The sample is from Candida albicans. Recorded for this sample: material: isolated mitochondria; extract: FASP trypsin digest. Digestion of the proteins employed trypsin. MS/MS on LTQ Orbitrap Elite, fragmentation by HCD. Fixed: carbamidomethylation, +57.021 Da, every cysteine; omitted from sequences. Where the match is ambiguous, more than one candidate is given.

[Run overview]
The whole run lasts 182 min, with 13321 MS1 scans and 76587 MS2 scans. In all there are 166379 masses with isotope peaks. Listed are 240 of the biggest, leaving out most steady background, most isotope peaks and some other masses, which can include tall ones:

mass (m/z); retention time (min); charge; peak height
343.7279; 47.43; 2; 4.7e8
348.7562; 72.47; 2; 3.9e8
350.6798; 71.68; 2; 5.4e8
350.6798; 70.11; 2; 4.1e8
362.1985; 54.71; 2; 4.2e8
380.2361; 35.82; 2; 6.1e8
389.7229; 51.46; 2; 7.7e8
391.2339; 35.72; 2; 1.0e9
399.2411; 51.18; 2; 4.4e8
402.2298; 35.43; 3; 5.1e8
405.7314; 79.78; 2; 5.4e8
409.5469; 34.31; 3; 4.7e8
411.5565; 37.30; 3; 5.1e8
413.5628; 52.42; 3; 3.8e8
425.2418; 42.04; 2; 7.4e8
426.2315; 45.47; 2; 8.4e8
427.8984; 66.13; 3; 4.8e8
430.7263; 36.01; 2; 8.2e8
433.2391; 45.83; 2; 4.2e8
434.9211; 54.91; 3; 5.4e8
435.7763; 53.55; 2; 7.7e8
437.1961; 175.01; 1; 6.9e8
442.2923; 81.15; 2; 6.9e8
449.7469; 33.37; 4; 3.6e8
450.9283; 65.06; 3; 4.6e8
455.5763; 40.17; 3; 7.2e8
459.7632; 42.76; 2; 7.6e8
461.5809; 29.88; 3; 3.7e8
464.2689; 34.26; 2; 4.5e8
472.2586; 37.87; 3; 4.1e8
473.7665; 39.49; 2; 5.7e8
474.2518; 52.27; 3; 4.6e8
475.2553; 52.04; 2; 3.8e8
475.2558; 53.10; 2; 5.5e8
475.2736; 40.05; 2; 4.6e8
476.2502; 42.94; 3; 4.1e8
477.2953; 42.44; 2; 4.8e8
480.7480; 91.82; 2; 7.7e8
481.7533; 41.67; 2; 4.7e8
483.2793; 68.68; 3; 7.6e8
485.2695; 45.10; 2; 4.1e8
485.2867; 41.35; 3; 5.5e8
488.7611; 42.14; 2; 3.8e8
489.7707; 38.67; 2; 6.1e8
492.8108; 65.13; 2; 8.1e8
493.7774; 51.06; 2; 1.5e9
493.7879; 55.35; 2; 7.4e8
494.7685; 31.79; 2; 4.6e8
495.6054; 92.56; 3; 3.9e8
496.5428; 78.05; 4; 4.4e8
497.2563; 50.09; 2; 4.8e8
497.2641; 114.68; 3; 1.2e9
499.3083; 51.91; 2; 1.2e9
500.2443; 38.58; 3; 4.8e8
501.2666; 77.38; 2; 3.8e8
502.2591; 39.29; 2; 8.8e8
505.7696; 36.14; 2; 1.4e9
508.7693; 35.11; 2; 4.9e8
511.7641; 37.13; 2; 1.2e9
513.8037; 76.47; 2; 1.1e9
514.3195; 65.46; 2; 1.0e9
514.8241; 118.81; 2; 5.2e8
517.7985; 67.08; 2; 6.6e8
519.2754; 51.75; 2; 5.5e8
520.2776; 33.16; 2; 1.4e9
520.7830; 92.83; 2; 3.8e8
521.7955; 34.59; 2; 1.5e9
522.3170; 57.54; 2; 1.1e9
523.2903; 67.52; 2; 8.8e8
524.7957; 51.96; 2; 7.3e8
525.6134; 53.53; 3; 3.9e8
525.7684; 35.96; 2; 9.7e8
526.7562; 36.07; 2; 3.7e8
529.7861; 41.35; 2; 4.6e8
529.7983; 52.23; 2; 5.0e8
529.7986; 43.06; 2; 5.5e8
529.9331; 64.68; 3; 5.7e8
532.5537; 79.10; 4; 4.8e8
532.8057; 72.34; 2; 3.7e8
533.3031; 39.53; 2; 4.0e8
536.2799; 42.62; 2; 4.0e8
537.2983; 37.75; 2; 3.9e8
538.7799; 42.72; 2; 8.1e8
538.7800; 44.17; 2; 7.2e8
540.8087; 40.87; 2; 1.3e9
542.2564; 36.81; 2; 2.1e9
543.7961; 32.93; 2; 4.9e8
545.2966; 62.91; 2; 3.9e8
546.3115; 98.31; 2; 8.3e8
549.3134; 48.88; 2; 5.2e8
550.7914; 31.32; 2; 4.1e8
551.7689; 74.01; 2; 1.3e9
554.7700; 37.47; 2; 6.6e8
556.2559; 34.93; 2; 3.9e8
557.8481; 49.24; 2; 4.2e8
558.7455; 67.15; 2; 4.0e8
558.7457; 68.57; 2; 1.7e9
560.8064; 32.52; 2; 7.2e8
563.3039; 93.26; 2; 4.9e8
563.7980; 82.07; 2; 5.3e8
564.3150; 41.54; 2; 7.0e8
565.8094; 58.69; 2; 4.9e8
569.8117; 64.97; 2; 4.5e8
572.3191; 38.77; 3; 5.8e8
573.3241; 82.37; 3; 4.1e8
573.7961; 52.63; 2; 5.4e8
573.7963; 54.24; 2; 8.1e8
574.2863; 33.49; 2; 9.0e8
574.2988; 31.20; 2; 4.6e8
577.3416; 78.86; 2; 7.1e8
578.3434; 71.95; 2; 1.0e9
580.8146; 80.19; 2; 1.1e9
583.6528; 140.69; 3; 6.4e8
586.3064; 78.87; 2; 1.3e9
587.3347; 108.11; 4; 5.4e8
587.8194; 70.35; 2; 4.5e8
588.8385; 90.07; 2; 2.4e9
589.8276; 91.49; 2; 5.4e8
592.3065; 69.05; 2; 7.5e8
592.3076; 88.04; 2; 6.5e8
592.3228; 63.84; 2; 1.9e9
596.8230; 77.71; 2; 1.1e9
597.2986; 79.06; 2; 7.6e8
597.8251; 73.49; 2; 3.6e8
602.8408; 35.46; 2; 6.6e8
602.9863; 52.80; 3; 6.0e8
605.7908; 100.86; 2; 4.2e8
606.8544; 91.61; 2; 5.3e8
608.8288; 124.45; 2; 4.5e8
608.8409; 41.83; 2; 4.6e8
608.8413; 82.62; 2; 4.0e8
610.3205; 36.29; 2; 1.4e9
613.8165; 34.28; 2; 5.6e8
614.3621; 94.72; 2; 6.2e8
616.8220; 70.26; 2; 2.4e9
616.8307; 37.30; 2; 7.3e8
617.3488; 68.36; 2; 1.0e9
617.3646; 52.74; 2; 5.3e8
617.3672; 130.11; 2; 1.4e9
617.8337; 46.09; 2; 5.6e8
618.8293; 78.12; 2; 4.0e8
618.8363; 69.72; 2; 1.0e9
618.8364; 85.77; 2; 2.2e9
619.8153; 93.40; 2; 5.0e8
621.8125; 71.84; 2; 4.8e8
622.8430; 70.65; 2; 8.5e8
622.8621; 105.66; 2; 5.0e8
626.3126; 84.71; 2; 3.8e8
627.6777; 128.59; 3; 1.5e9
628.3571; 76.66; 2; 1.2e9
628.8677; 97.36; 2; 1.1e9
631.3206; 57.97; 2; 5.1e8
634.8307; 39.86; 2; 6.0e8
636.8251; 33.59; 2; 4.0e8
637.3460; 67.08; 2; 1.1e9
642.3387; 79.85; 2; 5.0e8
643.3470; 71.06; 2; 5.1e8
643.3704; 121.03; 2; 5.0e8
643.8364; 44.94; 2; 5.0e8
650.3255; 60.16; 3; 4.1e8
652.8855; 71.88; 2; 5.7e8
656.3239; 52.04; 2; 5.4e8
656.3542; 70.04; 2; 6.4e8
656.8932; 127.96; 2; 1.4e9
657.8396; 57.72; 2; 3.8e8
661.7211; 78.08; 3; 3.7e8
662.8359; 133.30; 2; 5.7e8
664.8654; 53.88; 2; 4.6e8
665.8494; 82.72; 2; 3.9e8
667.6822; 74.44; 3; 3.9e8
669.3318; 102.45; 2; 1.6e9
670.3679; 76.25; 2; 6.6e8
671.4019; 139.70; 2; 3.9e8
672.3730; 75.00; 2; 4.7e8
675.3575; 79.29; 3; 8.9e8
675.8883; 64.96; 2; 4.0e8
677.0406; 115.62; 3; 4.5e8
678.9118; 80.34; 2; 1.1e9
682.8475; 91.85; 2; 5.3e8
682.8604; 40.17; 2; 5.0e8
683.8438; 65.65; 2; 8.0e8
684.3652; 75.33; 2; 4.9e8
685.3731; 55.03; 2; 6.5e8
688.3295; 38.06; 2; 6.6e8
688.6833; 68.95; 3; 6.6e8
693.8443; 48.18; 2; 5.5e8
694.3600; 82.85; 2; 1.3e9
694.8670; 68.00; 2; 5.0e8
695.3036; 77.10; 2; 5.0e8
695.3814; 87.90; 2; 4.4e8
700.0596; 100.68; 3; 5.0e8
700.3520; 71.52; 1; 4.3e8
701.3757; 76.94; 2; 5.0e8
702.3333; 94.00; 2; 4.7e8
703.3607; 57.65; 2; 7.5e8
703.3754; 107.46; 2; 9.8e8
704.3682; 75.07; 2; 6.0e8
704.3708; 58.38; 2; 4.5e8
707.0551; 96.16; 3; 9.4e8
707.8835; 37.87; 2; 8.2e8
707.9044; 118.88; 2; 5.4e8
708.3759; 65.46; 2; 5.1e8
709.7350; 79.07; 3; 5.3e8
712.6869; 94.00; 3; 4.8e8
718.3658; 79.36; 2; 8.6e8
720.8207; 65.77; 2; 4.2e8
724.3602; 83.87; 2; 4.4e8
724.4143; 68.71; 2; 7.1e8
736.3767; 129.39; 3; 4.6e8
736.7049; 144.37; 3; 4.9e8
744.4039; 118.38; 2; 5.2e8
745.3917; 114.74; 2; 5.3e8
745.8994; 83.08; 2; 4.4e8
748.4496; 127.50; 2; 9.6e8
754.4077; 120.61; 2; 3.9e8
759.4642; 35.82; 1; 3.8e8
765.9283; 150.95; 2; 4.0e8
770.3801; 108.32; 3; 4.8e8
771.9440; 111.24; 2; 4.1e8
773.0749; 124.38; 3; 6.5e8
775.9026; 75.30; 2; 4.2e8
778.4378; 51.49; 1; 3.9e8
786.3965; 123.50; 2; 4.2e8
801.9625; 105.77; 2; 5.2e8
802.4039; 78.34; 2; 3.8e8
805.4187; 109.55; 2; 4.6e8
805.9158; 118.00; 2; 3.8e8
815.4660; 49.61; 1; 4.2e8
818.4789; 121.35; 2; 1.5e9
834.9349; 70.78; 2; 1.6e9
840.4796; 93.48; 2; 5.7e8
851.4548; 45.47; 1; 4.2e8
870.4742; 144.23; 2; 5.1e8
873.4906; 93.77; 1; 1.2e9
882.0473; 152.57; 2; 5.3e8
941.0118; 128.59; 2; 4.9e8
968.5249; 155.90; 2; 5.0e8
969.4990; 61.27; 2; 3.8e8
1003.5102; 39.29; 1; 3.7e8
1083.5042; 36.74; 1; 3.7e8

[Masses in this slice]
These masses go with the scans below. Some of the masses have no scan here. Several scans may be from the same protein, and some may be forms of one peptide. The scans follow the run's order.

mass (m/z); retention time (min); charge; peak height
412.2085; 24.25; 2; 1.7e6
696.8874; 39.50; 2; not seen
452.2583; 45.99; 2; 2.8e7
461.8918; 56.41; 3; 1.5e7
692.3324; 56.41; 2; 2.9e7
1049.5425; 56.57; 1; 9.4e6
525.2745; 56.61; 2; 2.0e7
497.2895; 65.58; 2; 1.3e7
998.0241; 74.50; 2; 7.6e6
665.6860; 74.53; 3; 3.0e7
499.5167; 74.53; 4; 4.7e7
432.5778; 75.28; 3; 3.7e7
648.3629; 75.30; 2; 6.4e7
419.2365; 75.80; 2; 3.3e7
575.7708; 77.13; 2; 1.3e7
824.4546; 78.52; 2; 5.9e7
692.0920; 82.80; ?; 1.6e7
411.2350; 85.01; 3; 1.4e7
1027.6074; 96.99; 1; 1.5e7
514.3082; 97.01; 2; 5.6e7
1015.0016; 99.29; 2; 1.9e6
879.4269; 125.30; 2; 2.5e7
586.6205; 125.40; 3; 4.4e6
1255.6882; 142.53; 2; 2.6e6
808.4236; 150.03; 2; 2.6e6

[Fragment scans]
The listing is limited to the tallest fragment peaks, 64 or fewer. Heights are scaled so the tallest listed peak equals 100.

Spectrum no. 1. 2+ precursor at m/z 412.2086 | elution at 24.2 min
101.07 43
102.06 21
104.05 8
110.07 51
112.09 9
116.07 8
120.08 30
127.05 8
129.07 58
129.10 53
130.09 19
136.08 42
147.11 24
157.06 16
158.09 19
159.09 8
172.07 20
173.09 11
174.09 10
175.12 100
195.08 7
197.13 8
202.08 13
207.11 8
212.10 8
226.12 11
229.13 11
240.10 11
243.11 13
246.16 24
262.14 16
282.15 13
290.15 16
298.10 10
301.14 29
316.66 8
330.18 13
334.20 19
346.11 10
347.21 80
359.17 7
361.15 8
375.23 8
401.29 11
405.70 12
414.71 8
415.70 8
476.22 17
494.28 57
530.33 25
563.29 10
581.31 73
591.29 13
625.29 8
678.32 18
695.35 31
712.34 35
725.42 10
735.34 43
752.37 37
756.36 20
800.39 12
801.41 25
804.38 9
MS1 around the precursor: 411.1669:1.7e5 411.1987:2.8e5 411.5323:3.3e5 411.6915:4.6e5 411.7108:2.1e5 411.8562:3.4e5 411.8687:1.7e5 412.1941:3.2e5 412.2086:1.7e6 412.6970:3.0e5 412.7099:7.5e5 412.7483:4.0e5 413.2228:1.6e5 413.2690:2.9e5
Ion assignments: [(175.12, "y1 +R"), (246.16, "y2 +A"), (347.21, "y3 +T"), (494.28, "y4 +F"), (581.31, "y5 +S"), (695.35, "y6 +N"), (752.37, "y7 +G"), (129.07, "b2 +AG"), (243.11, "b3 +N"), (158.09, "y1-17"), (229.13, "y2-17"), (330.18, "y3-17"), (563.29, "y5-18"), (282.15, "y5-18^2"), (678.32, "y6-17"), (735.34, "y7-17"), (101.07, "a2"), (172.07, "int. GN"), (173.09, "int. TA"), (174.09, "int. NS-28"), (202.08, "int. NS"), (112.09, "imm R-17"), (120.08, "imm F")]
Top hit: AGNSFTAR (prob. 99%)

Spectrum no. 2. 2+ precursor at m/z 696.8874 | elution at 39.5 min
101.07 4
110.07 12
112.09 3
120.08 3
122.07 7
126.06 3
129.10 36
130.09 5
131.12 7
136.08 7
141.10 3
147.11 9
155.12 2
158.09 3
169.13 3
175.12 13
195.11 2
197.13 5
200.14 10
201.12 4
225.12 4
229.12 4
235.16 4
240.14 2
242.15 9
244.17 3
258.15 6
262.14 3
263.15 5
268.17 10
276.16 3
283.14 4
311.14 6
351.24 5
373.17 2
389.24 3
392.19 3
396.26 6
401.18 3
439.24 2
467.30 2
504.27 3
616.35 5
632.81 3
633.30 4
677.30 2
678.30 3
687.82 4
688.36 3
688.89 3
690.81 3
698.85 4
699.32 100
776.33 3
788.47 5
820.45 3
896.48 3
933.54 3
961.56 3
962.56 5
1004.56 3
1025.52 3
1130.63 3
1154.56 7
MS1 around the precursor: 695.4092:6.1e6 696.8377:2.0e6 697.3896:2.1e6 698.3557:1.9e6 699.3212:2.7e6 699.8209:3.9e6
Ion assignments: [(147.11, "y1 +K"), (439.24, "b4"), (820.45, "b8"), (933.54, "b9 +I"), (1004.56, "b10 +A"), (129.10, "y1-18"), (130.09, "y1-17"), (258.15, "y2-17"), (101.07, "imm Q"), (112.09, "imm R-17")]
Top hit: ARPNPGNLIANQK (prob. 50%)

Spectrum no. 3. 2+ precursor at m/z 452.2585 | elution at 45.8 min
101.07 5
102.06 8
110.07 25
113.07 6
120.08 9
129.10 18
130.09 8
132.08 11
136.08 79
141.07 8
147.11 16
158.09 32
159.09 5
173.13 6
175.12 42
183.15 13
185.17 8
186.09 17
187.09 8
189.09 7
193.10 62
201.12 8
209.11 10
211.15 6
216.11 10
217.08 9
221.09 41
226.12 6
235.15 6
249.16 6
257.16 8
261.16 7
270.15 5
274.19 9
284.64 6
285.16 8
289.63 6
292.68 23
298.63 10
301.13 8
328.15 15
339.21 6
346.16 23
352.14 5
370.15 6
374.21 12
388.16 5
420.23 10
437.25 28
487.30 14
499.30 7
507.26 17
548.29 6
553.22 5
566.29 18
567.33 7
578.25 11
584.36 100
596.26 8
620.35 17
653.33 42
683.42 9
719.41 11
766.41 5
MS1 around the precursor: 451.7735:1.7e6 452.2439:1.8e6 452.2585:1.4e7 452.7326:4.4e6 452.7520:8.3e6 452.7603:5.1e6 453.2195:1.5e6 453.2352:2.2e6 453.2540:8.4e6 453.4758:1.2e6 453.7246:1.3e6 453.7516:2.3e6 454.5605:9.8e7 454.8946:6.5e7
Ion assignments: [(175.12, "y1 +R"), (374.21, "y3 +QA"), (487.30, "y4 +L"), (584.36, "y5 +P"), (292.68, "y5^2"), (683.42, "y6 +V"), (221.09, "b2 +GY"), (158.09, "y1-17"), (567.33, "y5-17"), (193.10, "a2"), (183.15, "int. PL-28"), (211.15, "int. PL"), (101.07, "imm Q"), (136.08, "imm Y")]
Top hit: GYVPLQAR (prob. 99%)

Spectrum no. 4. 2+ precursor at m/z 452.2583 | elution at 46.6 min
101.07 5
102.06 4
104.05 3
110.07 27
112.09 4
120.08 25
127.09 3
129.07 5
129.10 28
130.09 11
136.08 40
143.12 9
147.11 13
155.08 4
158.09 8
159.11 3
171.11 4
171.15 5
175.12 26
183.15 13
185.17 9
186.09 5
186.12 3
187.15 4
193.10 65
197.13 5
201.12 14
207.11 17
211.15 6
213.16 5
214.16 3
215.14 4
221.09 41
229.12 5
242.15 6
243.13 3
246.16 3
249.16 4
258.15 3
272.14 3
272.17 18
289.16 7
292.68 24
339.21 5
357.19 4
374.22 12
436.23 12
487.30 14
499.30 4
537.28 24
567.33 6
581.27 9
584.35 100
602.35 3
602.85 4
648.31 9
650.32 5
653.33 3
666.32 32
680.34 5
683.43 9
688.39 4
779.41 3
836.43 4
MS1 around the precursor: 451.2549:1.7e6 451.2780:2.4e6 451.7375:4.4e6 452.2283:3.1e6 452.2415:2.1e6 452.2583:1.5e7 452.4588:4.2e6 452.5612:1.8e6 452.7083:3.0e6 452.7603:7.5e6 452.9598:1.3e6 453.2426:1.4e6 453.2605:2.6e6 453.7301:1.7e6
The same precursor as scan 3. The peaks in common include scan 3's b2, y1, y3, y4, y5, y5^2 and y6.
Ion assignments: [(175.12, "y1 +R"), (246.16, "y2 +A"), (374.22, "y3 +Q"), (487.30, "y4 +L"), (584.35, "y5 +P"), (292.68, "y5^2"), (683.43, "y6 +V"), (221.09, "b2 +GY"), (158.09, "y1-17"), (357.19, "y3-17"), (567.33, "y5-17"), (193.10, "a2"), (183.15, "int. PL-28"), (197.13, "int. VP"), (211.15, "int. PL"), (214.16, "int. LQ-28"), (242.15, "int. LQ"), (101.07, "imm Q"), (112.09, "imm R-17"), (136.08, "imm Y")]
Top hit: GYVPLQAR (prob. 99%)

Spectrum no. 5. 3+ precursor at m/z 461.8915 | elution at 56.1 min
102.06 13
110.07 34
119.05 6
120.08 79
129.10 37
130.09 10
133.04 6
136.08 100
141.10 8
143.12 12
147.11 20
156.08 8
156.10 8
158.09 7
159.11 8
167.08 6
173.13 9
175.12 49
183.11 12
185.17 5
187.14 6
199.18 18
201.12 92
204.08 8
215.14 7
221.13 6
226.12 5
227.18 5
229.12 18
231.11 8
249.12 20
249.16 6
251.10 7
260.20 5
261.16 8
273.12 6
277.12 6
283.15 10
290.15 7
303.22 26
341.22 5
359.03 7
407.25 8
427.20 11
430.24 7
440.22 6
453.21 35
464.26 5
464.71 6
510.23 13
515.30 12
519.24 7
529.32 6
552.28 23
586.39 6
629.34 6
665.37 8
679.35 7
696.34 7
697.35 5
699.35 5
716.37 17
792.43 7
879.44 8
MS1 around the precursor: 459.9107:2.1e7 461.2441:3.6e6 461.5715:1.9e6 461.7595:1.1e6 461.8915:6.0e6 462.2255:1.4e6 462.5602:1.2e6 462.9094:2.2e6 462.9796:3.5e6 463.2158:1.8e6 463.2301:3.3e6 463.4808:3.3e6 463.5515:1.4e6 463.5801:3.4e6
Ion assignments: [(175.12, "y1 +R"), (303.22, "y2 +K"), (515.30, "y4 +PD"), (629.34, "y5 +N"), (716.37, "y6 +S"), (879.44, "y7 +Y"), (440.22, "y7^2"), (229.12, "b2 +DI"), (158.09, "y1-17"), (699.35, "y6-17"), (201.12, "a2"), (249.12, "int. EF-28"), (251.10, "int. YS"), (277.12, "int. EF"), (102.06, "imm E"), (120.08, "imm F"), (136.08, "imm Y")]
Top hit: DIEFYSNPDKR (prob. 99%)

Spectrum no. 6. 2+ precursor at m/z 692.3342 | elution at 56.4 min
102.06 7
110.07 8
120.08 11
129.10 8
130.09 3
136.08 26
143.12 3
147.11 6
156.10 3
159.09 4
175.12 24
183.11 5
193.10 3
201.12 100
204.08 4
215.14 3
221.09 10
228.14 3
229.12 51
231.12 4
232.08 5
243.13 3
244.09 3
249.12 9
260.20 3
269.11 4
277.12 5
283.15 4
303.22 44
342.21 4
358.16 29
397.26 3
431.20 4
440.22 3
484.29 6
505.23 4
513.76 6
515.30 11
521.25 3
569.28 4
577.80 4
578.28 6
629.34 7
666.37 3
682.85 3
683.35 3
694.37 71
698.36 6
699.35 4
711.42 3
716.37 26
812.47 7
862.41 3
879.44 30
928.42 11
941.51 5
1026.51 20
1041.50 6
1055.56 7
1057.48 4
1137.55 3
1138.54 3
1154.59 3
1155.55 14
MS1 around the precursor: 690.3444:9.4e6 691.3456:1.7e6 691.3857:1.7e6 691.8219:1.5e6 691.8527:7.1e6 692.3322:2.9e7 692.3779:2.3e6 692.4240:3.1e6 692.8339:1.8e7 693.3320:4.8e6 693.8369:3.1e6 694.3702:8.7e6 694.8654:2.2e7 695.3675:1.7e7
The same neutral mass as scan 5, at another charge and at about the same time. Recurring here: scan 5's b2, y1, y2, y4, y5, y6, y7 and y7^2.
Ion assignments: [(175.12, "y1 +R"), (303.22, "y2 +K"), (515.30, "y4 +PD"), (629.34, "y5 +N"), (716.37, "y6 +S"), (879.44, "y7 +Y"), (440.22, "y7^2"), (1026.51, "y8 +F"), (513.76, "y8^2"), (1155.55, "y9 +E"), (578.28, "y9^2"), (229.12, "b2 +DI"), (358.16, "b3 +E"), (505.23, "b4 +F"), (698.36, "y6-18"), (699.35, "y6-17"), (862.41, "y7-17"), (569.28, "y9-18^2"), (201.12, "a2"), (215.14, "int. IE-28"), (243.13, "int. IE"), (249.12, "int. EF-28"), (277.12, "int. EF"), (102.06, "imm E"), (120.08, "imm F"), (136.08, "imm Y")]
Top hit: DIEFYSNPDKR (prob. 99%)

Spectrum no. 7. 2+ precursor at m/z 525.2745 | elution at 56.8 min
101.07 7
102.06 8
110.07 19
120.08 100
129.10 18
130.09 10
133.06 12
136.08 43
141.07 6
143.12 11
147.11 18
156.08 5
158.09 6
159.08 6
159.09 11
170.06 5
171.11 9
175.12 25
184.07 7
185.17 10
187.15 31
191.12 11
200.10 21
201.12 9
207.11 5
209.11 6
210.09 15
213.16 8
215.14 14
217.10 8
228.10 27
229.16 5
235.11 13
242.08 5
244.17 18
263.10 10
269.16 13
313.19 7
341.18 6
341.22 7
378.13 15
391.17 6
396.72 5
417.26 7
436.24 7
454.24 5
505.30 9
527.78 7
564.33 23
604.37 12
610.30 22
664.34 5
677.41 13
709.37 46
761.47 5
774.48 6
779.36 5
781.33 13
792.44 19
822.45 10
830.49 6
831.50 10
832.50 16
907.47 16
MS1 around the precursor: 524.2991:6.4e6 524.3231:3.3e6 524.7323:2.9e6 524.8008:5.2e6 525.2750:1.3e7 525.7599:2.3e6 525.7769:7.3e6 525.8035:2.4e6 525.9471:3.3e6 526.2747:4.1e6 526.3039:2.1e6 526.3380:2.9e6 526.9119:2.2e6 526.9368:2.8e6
Ion assignments: [(147.11, "y1 +K"), (505.30, "y5"), (604.37, "y6 +V"), (774.48, "y8 +GL"), (129.10, "y1-18"), (130.09, "y1-17")]
Top hit: DCGLVTGSLK (prob. 90%)

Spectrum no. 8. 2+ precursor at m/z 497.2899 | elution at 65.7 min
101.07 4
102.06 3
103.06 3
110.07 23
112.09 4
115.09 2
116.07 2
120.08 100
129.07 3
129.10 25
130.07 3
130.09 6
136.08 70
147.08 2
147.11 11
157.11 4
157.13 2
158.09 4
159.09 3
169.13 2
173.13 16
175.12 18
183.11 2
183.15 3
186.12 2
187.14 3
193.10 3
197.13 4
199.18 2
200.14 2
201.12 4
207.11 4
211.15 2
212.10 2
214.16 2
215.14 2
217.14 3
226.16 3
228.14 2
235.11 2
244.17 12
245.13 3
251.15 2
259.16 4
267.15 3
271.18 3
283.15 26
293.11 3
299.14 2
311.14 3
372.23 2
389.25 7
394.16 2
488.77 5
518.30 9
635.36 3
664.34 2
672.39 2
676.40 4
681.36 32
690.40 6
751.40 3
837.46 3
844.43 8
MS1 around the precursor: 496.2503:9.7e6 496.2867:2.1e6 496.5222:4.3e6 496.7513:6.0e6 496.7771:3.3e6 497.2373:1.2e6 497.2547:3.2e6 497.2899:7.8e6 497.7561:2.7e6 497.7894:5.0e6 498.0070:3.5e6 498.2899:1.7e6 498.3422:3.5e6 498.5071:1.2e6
Ion assignments: [(175.12, "y1 +R"), (690.40, "y6"), (837.46, "y7 +F"), (672.39, "b6"), (157.11, "y1-18"), (158.09, "y1-17"), (488.77, "p-17^2"), (112.09, "imm R-17"), (120.08, "imm F")]
Top hit: RFPITGFR (prob. 95%)
Probably co-isolated: FYYETLR [z=2] - b2 311.14, y3 389.25, y4 518.30, y5 681.36, y6 844.43

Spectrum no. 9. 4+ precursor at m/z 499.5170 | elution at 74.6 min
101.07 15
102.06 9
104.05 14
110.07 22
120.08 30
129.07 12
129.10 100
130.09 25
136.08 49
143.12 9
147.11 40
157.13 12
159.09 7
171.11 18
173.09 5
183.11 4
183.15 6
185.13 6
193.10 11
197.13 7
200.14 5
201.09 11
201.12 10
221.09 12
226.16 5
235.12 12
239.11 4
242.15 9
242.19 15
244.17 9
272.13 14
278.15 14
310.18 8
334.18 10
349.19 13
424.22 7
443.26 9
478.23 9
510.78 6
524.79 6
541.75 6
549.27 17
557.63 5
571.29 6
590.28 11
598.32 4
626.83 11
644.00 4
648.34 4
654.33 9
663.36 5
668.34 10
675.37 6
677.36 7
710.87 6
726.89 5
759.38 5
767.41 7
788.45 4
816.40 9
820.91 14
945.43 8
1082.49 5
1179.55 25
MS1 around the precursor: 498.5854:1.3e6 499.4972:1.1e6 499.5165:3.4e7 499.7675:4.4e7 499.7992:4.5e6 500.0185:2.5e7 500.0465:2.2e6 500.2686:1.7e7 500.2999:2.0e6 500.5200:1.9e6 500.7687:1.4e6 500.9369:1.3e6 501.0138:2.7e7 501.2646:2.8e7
Ion assignments: [(147.11, "y1 +K"), (310.18, "y2 +Y"), (424.22, "y3 +N"), (571.29, "y4 +F"), (816.40, "y7 +GST"), (945.43, "y8 +E"), (1082.49, "y9 +H"), (541.75, "y9^2"), (1179.55, "y10 +P"), (590.28, "y10^2"), (654.33, "y11^2 +K"), (710.87, "y12^2 +L"), (820.91, "y14^2 +GY"), (171.11, "b2 +LG"), (242.15, "b3 +A"), (129.10, "y1-18"), (130.09, "y1-17"), (143.12, "a2"), (101.07, "int. GA-28"), (129.07, "int. GA"), (157.13, "int. AL-28"), (185.13, "int. AL"), (193.10, "int. GY-28"), (221.09, "int. GY"), (226.16, "int. KP"), (235.12, "int. PH"), (242.19, "int. LK"), (334.18, "int. LGY"), (102.06, "imm E"), (110.07, "imm H"), (120.08, "imm F"), (136.08, "imm Y")]
Top hit: LGALGYLKPHEGSTFNYK (prob. 99%)

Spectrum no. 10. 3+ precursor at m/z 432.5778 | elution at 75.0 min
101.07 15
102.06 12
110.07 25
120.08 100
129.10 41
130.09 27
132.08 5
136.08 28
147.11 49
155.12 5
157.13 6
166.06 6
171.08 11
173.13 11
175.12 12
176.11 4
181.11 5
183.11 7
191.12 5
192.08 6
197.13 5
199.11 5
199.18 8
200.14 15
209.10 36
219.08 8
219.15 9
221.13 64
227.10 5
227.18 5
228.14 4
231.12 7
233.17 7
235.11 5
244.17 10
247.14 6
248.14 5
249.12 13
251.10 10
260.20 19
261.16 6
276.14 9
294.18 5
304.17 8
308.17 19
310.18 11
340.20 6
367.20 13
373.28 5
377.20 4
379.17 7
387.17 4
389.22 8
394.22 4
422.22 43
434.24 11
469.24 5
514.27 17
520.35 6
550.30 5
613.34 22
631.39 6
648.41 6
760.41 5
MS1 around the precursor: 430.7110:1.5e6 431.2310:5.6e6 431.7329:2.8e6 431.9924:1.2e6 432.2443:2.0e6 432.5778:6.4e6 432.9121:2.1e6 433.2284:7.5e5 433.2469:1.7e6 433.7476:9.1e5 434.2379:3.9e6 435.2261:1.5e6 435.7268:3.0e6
Ion assignments: [(147.11, "y1 +K"), (260.20, "y2 +L"), (373.28, "y3 +L"), (520.35, "y4 +F"), (648.41, "y5 +Q"), (209.10, "b2 +AH"), (308.17, "b3 +V"), (422.22, "b4 +N"), (129.10, "y1-18"), (130.09, "y1-17"), (631.39, "y5-17"), (181.11, "a2"), (394.22, "a4"), (199.11, "int. PE-28"), (199.18, "int. LL-28"), (227.10, "int. PE"), (227.18, "int. LL"), (233.17, "int. FL-28"), (248.14, "int. QF-28"), (261.16, "int. FL"), (276.14, "int. QF"), (101.07, "imm Q"), (102.06, "imm E"), (110.07, "imm H"), (120.08, "imm F")]
Top hit: AHVNPEQFLLK (prob. 99%)
Probably co-isolated: TFVFGYK [z=2] - b2 249.12, y2 310.18, y3 367.20, y4 514.27, y5 613.34, y6 760.41

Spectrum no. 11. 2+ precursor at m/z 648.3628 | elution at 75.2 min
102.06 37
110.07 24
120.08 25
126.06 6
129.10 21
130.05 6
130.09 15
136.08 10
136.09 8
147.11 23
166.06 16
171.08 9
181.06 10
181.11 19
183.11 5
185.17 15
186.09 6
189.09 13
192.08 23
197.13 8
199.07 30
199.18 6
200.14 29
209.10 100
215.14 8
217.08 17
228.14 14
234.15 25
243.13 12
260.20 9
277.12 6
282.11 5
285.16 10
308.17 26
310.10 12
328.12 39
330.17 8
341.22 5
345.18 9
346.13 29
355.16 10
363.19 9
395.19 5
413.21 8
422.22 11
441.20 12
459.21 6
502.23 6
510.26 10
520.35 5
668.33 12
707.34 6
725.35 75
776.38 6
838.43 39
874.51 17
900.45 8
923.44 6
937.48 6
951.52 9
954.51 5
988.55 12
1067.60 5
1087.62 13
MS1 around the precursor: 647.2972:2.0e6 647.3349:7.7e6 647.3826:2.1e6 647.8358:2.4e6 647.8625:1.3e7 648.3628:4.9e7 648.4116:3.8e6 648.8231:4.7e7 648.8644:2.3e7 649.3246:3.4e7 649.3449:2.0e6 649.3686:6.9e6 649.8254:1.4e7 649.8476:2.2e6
Same neutral mass as scan 10, in a different charge state and at about the same time. The peaks in common include that scan's b2, b3, b4, y1, y2 and y4.
Ion assignments: [(147.11, "y1 +K"), (260.20, "y2 +L"), (520.35, "y4 +FL"), (874.51, "y7 +PEQ"), (988.55, "y8 +N"), (1087.62, "y9 +V"), (209.10, "b2 +AH"), (308.17, "b3 +V"), (422.22, "b4 +N"), (776.38, "b7 +PEQ"), (923.44, "b8 +F"), (129.10, "y1-18"), (130.09, "y1-17"), (181.11, "a2"), (355.16, "int. PEQ"), (502.23, "int. PEQF"), (102.06, "imm E"), (110.07, "imm H"), (120.08, "imm F")]
Top hit: AHVNPEQFLLK (prob. 99%)
Probably co-isolated: ESELLGGTFESK [z=2] - b2 217.08, y2 234.15, b3 346.13, y3 363.19, b4 459.21, y4 510.26, y6 668.33, y7 725.35, y8 838.43, y9 951.52

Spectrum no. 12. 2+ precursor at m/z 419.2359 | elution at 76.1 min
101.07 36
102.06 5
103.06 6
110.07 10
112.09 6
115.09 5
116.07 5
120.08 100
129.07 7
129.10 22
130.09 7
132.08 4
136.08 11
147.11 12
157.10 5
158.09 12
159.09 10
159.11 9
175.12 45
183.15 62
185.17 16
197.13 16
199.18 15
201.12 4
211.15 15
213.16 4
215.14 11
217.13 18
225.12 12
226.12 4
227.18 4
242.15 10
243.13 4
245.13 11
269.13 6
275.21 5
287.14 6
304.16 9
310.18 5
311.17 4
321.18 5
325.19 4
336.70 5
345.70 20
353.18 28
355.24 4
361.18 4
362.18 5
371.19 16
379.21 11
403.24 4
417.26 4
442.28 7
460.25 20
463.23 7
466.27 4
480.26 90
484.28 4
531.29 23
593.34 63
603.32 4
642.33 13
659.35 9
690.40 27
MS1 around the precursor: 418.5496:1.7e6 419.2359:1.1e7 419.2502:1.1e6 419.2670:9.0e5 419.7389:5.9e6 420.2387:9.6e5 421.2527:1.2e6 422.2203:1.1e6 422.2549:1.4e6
Ion assignments: [(175.12, "y1 +R"), (379.21, "y3 +GF"), (480.26, "y4 +T"), (593.34, "y5 +I"), (690.40, "y6 +P"), (345.70, "y6^2"), (245.13, "b2 +FP"), (158.09, "y1-17"), (362.18, "y3-17"), (463.23, "y4-17"), (336.70, "y6-18^2"), (217.13, "a2"), (183.15, "int. PI-28"), (197.13, "int. IT-18"), (211.15, "int. PI"), (215.14, "int. IT"), (112.09, "imm R-17"), (120.08, "imm F")]
Top hit: FPITGFR (prob. 99%)

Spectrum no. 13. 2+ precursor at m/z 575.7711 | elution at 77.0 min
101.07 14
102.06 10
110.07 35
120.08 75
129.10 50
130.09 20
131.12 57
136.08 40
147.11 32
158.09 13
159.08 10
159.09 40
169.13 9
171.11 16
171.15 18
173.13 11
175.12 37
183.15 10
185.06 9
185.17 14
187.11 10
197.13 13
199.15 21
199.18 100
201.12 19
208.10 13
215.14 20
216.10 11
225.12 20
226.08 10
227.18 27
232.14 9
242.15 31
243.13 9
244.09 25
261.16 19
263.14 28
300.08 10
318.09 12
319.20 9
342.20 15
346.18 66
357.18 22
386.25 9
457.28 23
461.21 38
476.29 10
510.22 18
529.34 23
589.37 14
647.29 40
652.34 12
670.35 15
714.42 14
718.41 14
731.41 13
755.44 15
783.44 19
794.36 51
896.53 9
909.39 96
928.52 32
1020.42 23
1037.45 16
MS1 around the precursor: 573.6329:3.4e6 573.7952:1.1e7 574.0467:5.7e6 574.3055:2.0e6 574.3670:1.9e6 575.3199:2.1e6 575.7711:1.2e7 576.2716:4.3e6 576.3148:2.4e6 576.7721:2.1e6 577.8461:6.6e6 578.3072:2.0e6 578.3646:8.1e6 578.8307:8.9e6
Ion assignments: [(175.12, "y1 +R"), (232.14, "y2 +G"), (346.18, "y3 +N"), (461.21, "y4 +D"), (647.29, "y5 +W"), (794.36, "y6 +F"), (909.39, "y7 +D"), (1037.45, "y8 +Q"), (242.15, "b2 +IQ"), (357.18, "b3 +D"), (158.09, "y1-17"), (1020.42, "y8-17"), (510.22, "y8-18^2"), (225.12, "b2-17"), (101.07, "imm Q"), (120.08, "imm F"), (159.09, "imm W")]
Top hit: IQDFWDNGR (prob. 99%)

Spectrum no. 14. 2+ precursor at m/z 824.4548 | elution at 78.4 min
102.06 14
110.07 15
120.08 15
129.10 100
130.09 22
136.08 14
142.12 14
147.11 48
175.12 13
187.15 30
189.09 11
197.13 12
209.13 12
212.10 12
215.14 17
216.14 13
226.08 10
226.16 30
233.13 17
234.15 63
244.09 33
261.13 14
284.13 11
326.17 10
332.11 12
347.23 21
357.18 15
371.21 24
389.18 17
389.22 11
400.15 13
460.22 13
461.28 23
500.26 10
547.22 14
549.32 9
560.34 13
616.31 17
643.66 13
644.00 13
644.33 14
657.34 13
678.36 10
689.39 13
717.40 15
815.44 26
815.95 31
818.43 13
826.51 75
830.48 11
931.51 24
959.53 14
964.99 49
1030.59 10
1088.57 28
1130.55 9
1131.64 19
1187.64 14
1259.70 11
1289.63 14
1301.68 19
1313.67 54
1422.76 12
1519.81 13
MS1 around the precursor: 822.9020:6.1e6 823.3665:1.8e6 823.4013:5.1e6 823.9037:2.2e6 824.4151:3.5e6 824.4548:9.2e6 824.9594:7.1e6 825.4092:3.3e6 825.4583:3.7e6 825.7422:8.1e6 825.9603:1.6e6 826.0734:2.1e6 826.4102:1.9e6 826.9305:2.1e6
Ion assignments: [(147.11, "y1 +K"), (234.15, "y2 +S"), (347.23, "y3 +L"), (461.28, "y4 +N"), (560.34, "y5 +V"), (689.39, "y6 +E"), (818.43, "y7 +E"), (931.51, "y8 +L"), (1030.59, "y9 +V"), (1131.64, "y10 +T"), (1259.70, "y11 +Q"), (1422.76, "y12 +Y"), (1519.81, "y13 +P"), (226.16, "b2 +KP"), (389.22, "b3 +Y"), (717.40, "b6 +QTV"), (830.48, "b7 +L"), (959.53, "b8 +E"), (1088.57, "b9 +E"), (1187.64, "b10 +V"), (1301.68, "b11 +N"), (129.10, "y1-18"), (130.09, "y1-17"), (216.14, "y2-18"), (209.13, "b2-17"), (371.21, "b3-18"), (500.26, "b4-17"), (815.44, "p-18^2"), (815.95, "p-17^2"), (233.13, "int. PY-28"), (261.13, "int. PY"), (389.18, "int. PYQ"), (102.06, "imm E"), (136.08, "imm Y")]
Top hit: KPYQTVLEEVNLSK (prob. 99%)

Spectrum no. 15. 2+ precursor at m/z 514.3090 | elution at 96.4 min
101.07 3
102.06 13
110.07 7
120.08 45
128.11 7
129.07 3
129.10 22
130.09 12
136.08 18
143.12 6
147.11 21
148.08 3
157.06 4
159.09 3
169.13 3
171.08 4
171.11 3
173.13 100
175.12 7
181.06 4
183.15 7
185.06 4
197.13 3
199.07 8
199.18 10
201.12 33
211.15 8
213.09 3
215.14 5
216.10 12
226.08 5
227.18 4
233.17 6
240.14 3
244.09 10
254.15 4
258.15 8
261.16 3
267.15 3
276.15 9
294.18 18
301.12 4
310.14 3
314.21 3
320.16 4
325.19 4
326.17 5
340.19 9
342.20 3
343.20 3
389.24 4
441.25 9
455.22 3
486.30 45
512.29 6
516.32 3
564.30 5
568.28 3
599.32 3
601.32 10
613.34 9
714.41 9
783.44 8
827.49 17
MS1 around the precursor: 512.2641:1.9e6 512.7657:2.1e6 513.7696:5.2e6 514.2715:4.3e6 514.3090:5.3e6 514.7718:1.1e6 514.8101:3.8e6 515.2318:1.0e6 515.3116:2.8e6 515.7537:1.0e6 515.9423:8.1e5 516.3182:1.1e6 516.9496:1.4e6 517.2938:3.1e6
Ion assignments: [(147.11, "y1 +K"), (276.15, "y2 +E"), (389.24, "y3 +L"), (486.30, "y4 +P"), (601.32, "y5 +D"), (714.41, "y6 +L"), (827.49, "y7 +L"), (201.12, "b2 +SI"), (314.21, "b3 +L"), (129.10, "y1-18"), (130.09, "y1-17"), (258.15, "y2-18"), (173.13, "a2"), (183.15, "int. PL-28"), (199.18, "int. IL-28"), (211.15, "int. PL"), (213.09, "int. DP"), (227.18, "int. IL"), (326.17, "int. LDP"), (340.19, "int. PLE"), (342.20, "int. LLD"), (455.22, "int. DPLE"), (102.06, "imm E")]
Top hit: SILLDPLEK (prob. 99%)
Probably co-isolated: NEGITAFFK [z=2] - b2 244.09, y2 294.18, b3 301.12, y3 441.25, y4 512.29, y5 613.34, y7 783.44

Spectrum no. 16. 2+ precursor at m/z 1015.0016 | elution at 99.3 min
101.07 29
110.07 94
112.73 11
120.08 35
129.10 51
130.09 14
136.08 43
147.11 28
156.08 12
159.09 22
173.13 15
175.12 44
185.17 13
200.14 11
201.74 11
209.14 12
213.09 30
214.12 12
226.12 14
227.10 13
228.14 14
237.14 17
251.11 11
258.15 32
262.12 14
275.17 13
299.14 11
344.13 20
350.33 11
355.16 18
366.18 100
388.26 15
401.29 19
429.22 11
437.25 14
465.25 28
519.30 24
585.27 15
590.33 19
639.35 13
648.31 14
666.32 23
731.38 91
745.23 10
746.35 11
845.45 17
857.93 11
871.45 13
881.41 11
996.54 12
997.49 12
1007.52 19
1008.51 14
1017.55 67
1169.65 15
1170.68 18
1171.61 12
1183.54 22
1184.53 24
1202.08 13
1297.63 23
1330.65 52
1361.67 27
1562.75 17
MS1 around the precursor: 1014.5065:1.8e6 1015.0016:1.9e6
Ion assignments: [(147.11, "y1 +K"), (275.17, "y2 +Q"), (388.26, "y3 +L"), (519.30, "y4 +M"), (731.38, "y6 +PD"), (1007.52, "y8 +YI"), (1361.67, "y11 +PEQ"), (1562.75, "y13 +SN"), (366.18, "b3 +VEH"), (465.25, "b4 +V"), (666.32, "b6 +SN"), (1183.54, "b10"), (129.10, "y1-18"), (130.09, "y1-17"), (258.15, "y2-17"), (648.31, "b6-18"), (746.35, "b7-17"), (437.25, "a4"), (209.14, "int. HV-28"), (213.09, "int. PD"), (227.10, "int. PE"), (237.14, "int. HV"), (299.14, "int. SNP"), (344.13, "int. PDM"), (355.16, "int. PEQ"), (585.27, "int. PDMLQ"), (101.07, "imm Q"), (110.07, "imm H"), (136.08, "imm Y"), (1184.53, "b10 13C")]
Top hit: VEHVSNPEQYIPDMLQK at M+2 (prob. 99%)

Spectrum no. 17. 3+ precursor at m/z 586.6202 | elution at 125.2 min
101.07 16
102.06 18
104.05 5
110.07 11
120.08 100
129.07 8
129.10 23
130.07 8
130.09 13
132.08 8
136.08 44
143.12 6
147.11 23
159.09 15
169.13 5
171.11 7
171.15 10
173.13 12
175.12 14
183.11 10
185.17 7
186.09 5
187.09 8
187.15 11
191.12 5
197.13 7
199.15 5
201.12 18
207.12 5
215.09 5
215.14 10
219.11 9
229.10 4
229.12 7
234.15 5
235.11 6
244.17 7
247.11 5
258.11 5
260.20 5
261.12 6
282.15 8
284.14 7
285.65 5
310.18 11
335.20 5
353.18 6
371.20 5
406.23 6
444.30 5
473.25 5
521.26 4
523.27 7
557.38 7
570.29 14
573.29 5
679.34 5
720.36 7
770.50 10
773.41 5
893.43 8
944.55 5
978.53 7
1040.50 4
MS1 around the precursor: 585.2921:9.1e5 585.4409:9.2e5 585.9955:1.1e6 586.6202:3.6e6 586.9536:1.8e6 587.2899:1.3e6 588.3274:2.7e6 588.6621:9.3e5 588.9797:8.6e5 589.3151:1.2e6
Ion assignments: [(147.11, "y1 +K"), (310.18, "y2 +Y"), (473.25, "y3 +Y"), (570.29, "y4 +P"), (285.65, "y4^2"), (197.13, "b2 +VP"), (129.10, "y1-18"), (130.09, "y1-17"), (169.13, "a2"), (101.07, "imm Q"), (102.06, "imm E"), (120.08, "imm F"), (136.08, "imm Y"), (159.09, "imm W")]
Top hit: VPWWFEGGQTPYYK (prob. 90%)

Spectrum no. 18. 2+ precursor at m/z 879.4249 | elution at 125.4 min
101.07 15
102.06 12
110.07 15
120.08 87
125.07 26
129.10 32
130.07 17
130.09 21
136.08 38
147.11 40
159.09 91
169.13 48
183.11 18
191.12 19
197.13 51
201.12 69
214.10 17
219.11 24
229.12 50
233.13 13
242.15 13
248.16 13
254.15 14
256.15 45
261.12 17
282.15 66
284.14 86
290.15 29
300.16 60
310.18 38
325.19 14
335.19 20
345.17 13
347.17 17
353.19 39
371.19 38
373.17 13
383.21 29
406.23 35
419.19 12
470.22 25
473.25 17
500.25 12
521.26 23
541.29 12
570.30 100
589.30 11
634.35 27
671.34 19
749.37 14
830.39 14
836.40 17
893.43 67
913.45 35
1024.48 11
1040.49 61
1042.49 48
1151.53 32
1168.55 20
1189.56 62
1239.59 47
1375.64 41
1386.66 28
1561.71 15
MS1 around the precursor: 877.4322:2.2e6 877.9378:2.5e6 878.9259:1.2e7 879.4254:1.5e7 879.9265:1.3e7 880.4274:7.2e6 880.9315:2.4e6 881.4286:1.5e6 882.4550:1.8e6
The same neutral mass as scan 17, at another charge and at about the same time. The peaks in common include scan 17's b2, y1, y2, y3 and y4.
Ion assignments: [(147.11, "y1 +K"), (310.18, "y2 +Y"), (473.25, "y3 +Y"), (570.30, "y4 +P"), (671.34, "y5 +T"), (913.45, "y8 +GGQ"), (1042.49, "y9 +E"), (1189.56, "y10 +F"), (1375.64, "y11 +W"), (1561.71, "y12 +W"), (197.13, "b2 +VP"), (383.21, "b3 +W"), (129.10, "y1-18"), (130.09, "y1-17"), (1024.48, "y9-18"), (169.13, "a2"), (470.22, "int. PWW"), (101.07, "imm Q"), (102.06, "imm E"), (120.08, "imm F"), (136.08, "imm Y"), (159.09, "imm W")]
Top hit: VPWWFEGGQTPYYK (prob. 99%)

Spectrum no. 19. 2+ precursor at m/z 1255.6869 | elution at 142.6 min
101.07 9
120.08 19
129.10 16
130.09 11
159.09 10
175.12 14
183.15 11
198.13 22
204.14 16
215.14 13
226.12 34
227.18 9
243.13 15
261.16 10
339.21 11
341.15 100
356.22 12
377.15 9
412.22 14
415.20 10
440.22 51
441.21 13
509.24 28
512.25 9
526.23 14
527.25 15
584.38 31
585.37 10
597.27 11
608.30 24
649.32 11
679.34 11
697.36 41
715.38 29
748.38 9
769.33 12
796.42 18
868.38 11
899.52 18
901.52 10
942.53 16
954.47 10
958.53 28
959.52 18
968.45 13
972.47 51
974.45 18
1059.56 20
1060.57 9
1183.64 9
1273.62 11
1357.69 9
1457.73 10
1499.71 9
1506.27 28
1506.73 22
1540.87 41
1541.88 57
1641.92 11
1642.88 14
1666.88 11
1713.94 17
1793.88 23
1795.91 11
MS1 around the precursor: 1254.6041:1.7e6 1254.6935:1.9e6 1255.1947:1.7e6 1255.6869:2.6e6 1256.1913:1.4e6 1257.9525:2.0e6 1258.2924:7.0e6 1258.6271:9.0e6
Ion assignments: [(899.52, "y8"), (1357.69, "y12"), (679.34, "y12^2"), (1666.88, "y15 +PIV"), (243.13, "b2 +EL"), (356.22, "b3 +I"), (129.10, "y1-18"), (130.09, "y1-17"), (584.38, "y5-18"), (585.37, "y5-17"), (215.14, "a2"), (101.07, "imm Q"), (120.08, "imm F")]
Top hit: ELILFNNPIVQTNDPAEIQTIK (prob. 25%)

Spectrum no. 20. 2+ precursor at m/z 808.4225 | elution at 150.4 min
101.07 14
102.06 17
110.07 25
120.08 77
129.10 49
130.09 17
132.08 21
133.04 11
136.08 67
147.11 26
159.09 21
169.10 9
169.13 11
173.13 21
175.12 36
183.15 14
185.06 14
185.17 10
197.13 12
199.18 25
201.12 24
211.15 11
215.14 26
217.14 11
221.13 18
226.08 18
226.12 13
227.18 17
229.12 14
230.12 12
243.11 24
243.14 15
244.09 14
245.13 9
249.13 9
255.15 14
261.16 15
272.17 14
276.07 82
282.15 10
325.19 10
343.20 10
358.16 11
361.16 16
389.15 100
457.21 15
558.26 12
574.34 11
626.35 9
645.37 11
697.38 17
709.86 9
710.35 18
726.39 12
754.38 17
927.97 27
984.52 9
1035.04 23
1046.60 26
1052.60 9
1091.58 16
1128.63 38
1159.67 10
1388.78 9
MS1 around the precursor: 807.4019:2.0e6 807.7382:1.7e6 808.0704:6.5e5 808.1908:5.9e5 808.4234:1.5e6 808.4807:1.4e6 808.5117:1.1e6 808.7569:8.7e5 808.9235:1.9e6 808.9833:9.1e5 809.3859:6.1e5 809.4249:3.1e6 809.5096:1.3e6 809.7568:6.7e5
Ion assignments: [(147.11, "y1 +K"), (574.34, "y5"), (645.37, "y6 +A"), (1128.63, "y10"), (276.07, "b2 +CD"), (389.15, "b3 +L"), (129.10, "y1-18"), (130.09, "y1-17"), (133.04, "a1"), (361.16, "a3"), (159.09, "imm W")]
Top hit: CDLVPTWVAAAWVK (prob. 90%)

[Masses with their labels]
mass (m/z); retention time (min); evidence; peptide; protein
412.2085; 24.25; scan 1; AGNSFTAR; MRPL10
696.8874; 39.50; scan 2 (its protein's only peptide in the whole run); ARPNPGNLIANQK (uncertain); Uncharacterized protein (A0A1D8PQ12), if the peptide is right (rests on one peptide)
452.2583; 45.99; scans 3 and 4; GYVPLQAR; MRPL10
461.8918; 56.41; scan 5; DIEFYSNPDKR; MRPL10
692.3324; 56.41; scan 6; DIEFYSNPDKR; MRPL10
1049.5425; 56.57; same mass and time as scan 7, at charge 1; DCGLVTGSLK; MRPL10
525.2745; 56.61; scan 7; DCGLVTGSLK; MRPL10
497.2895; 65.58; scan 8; RFPITGFR; MRPL10
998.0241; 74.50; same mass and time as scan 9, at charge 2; LGALGYLKPHEGSTFNYK; MRPL10
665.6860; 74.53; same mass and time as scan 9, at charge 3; LGALGYLKPHEGSTFNYK; MRPL10
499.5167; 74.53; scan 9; LGALGYLKPHEGSTFNYK; MRPL10
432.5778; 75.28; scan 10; AHVNPEQFLLK; MRPL10
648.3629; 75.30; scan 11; AHVNPEQFLLK; MRPL10
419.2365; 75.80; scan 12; FPITGFR; MRPL10
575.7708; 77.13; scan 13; IQDFWDNGR; MRPL10
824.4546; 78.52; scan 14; KPYQTVLEEVNLSK; MRPL10
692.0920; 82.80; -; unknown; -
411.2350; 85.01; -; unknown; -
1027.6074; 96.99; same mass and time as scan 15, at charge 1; SILLDPLEK; MRPL10
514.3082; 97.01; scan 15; SILLDPLEK; MRPL10
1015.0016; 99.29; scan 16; VEHVSNPEQYIPDMLQK at M+2; NOG2
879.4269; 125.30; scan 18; VPWWFEGGQTPYYK; MRPL10
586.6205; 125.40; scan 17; VPWWFEGGQTPYYK; MRPL10
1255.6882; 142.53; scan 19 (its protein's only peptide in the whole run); ELILFNNPIVQTNDPAEIQTIK (only a guess); MEX67, if the peptide is right (rests on one peptide)
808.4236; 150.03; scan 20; CDLVPTWVAAAWVK; NOG2

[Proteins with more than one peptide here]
- Scans 1, 3, 4, 5, 6, 7, 8, 9, 10, 11, 12, 13, 14, 15, 17 and 18: 12 peptides of Mitochondrial 54S ribosomal protein YmL10/YmL18 (MRPL10, Q59ZI7). These scans cover residues 25-42, 69-113, 129-138, 173-180, 189-199, 201-208, 214-224 and 232-240 of its 283 residues.
- Scans 16 and 20: 2 peptides of Nucleolar GTP-binding protein 2 (NOG2, A0A1D8PQ82). These scans cover residues 262-275 and 390-406 of its 533 residues.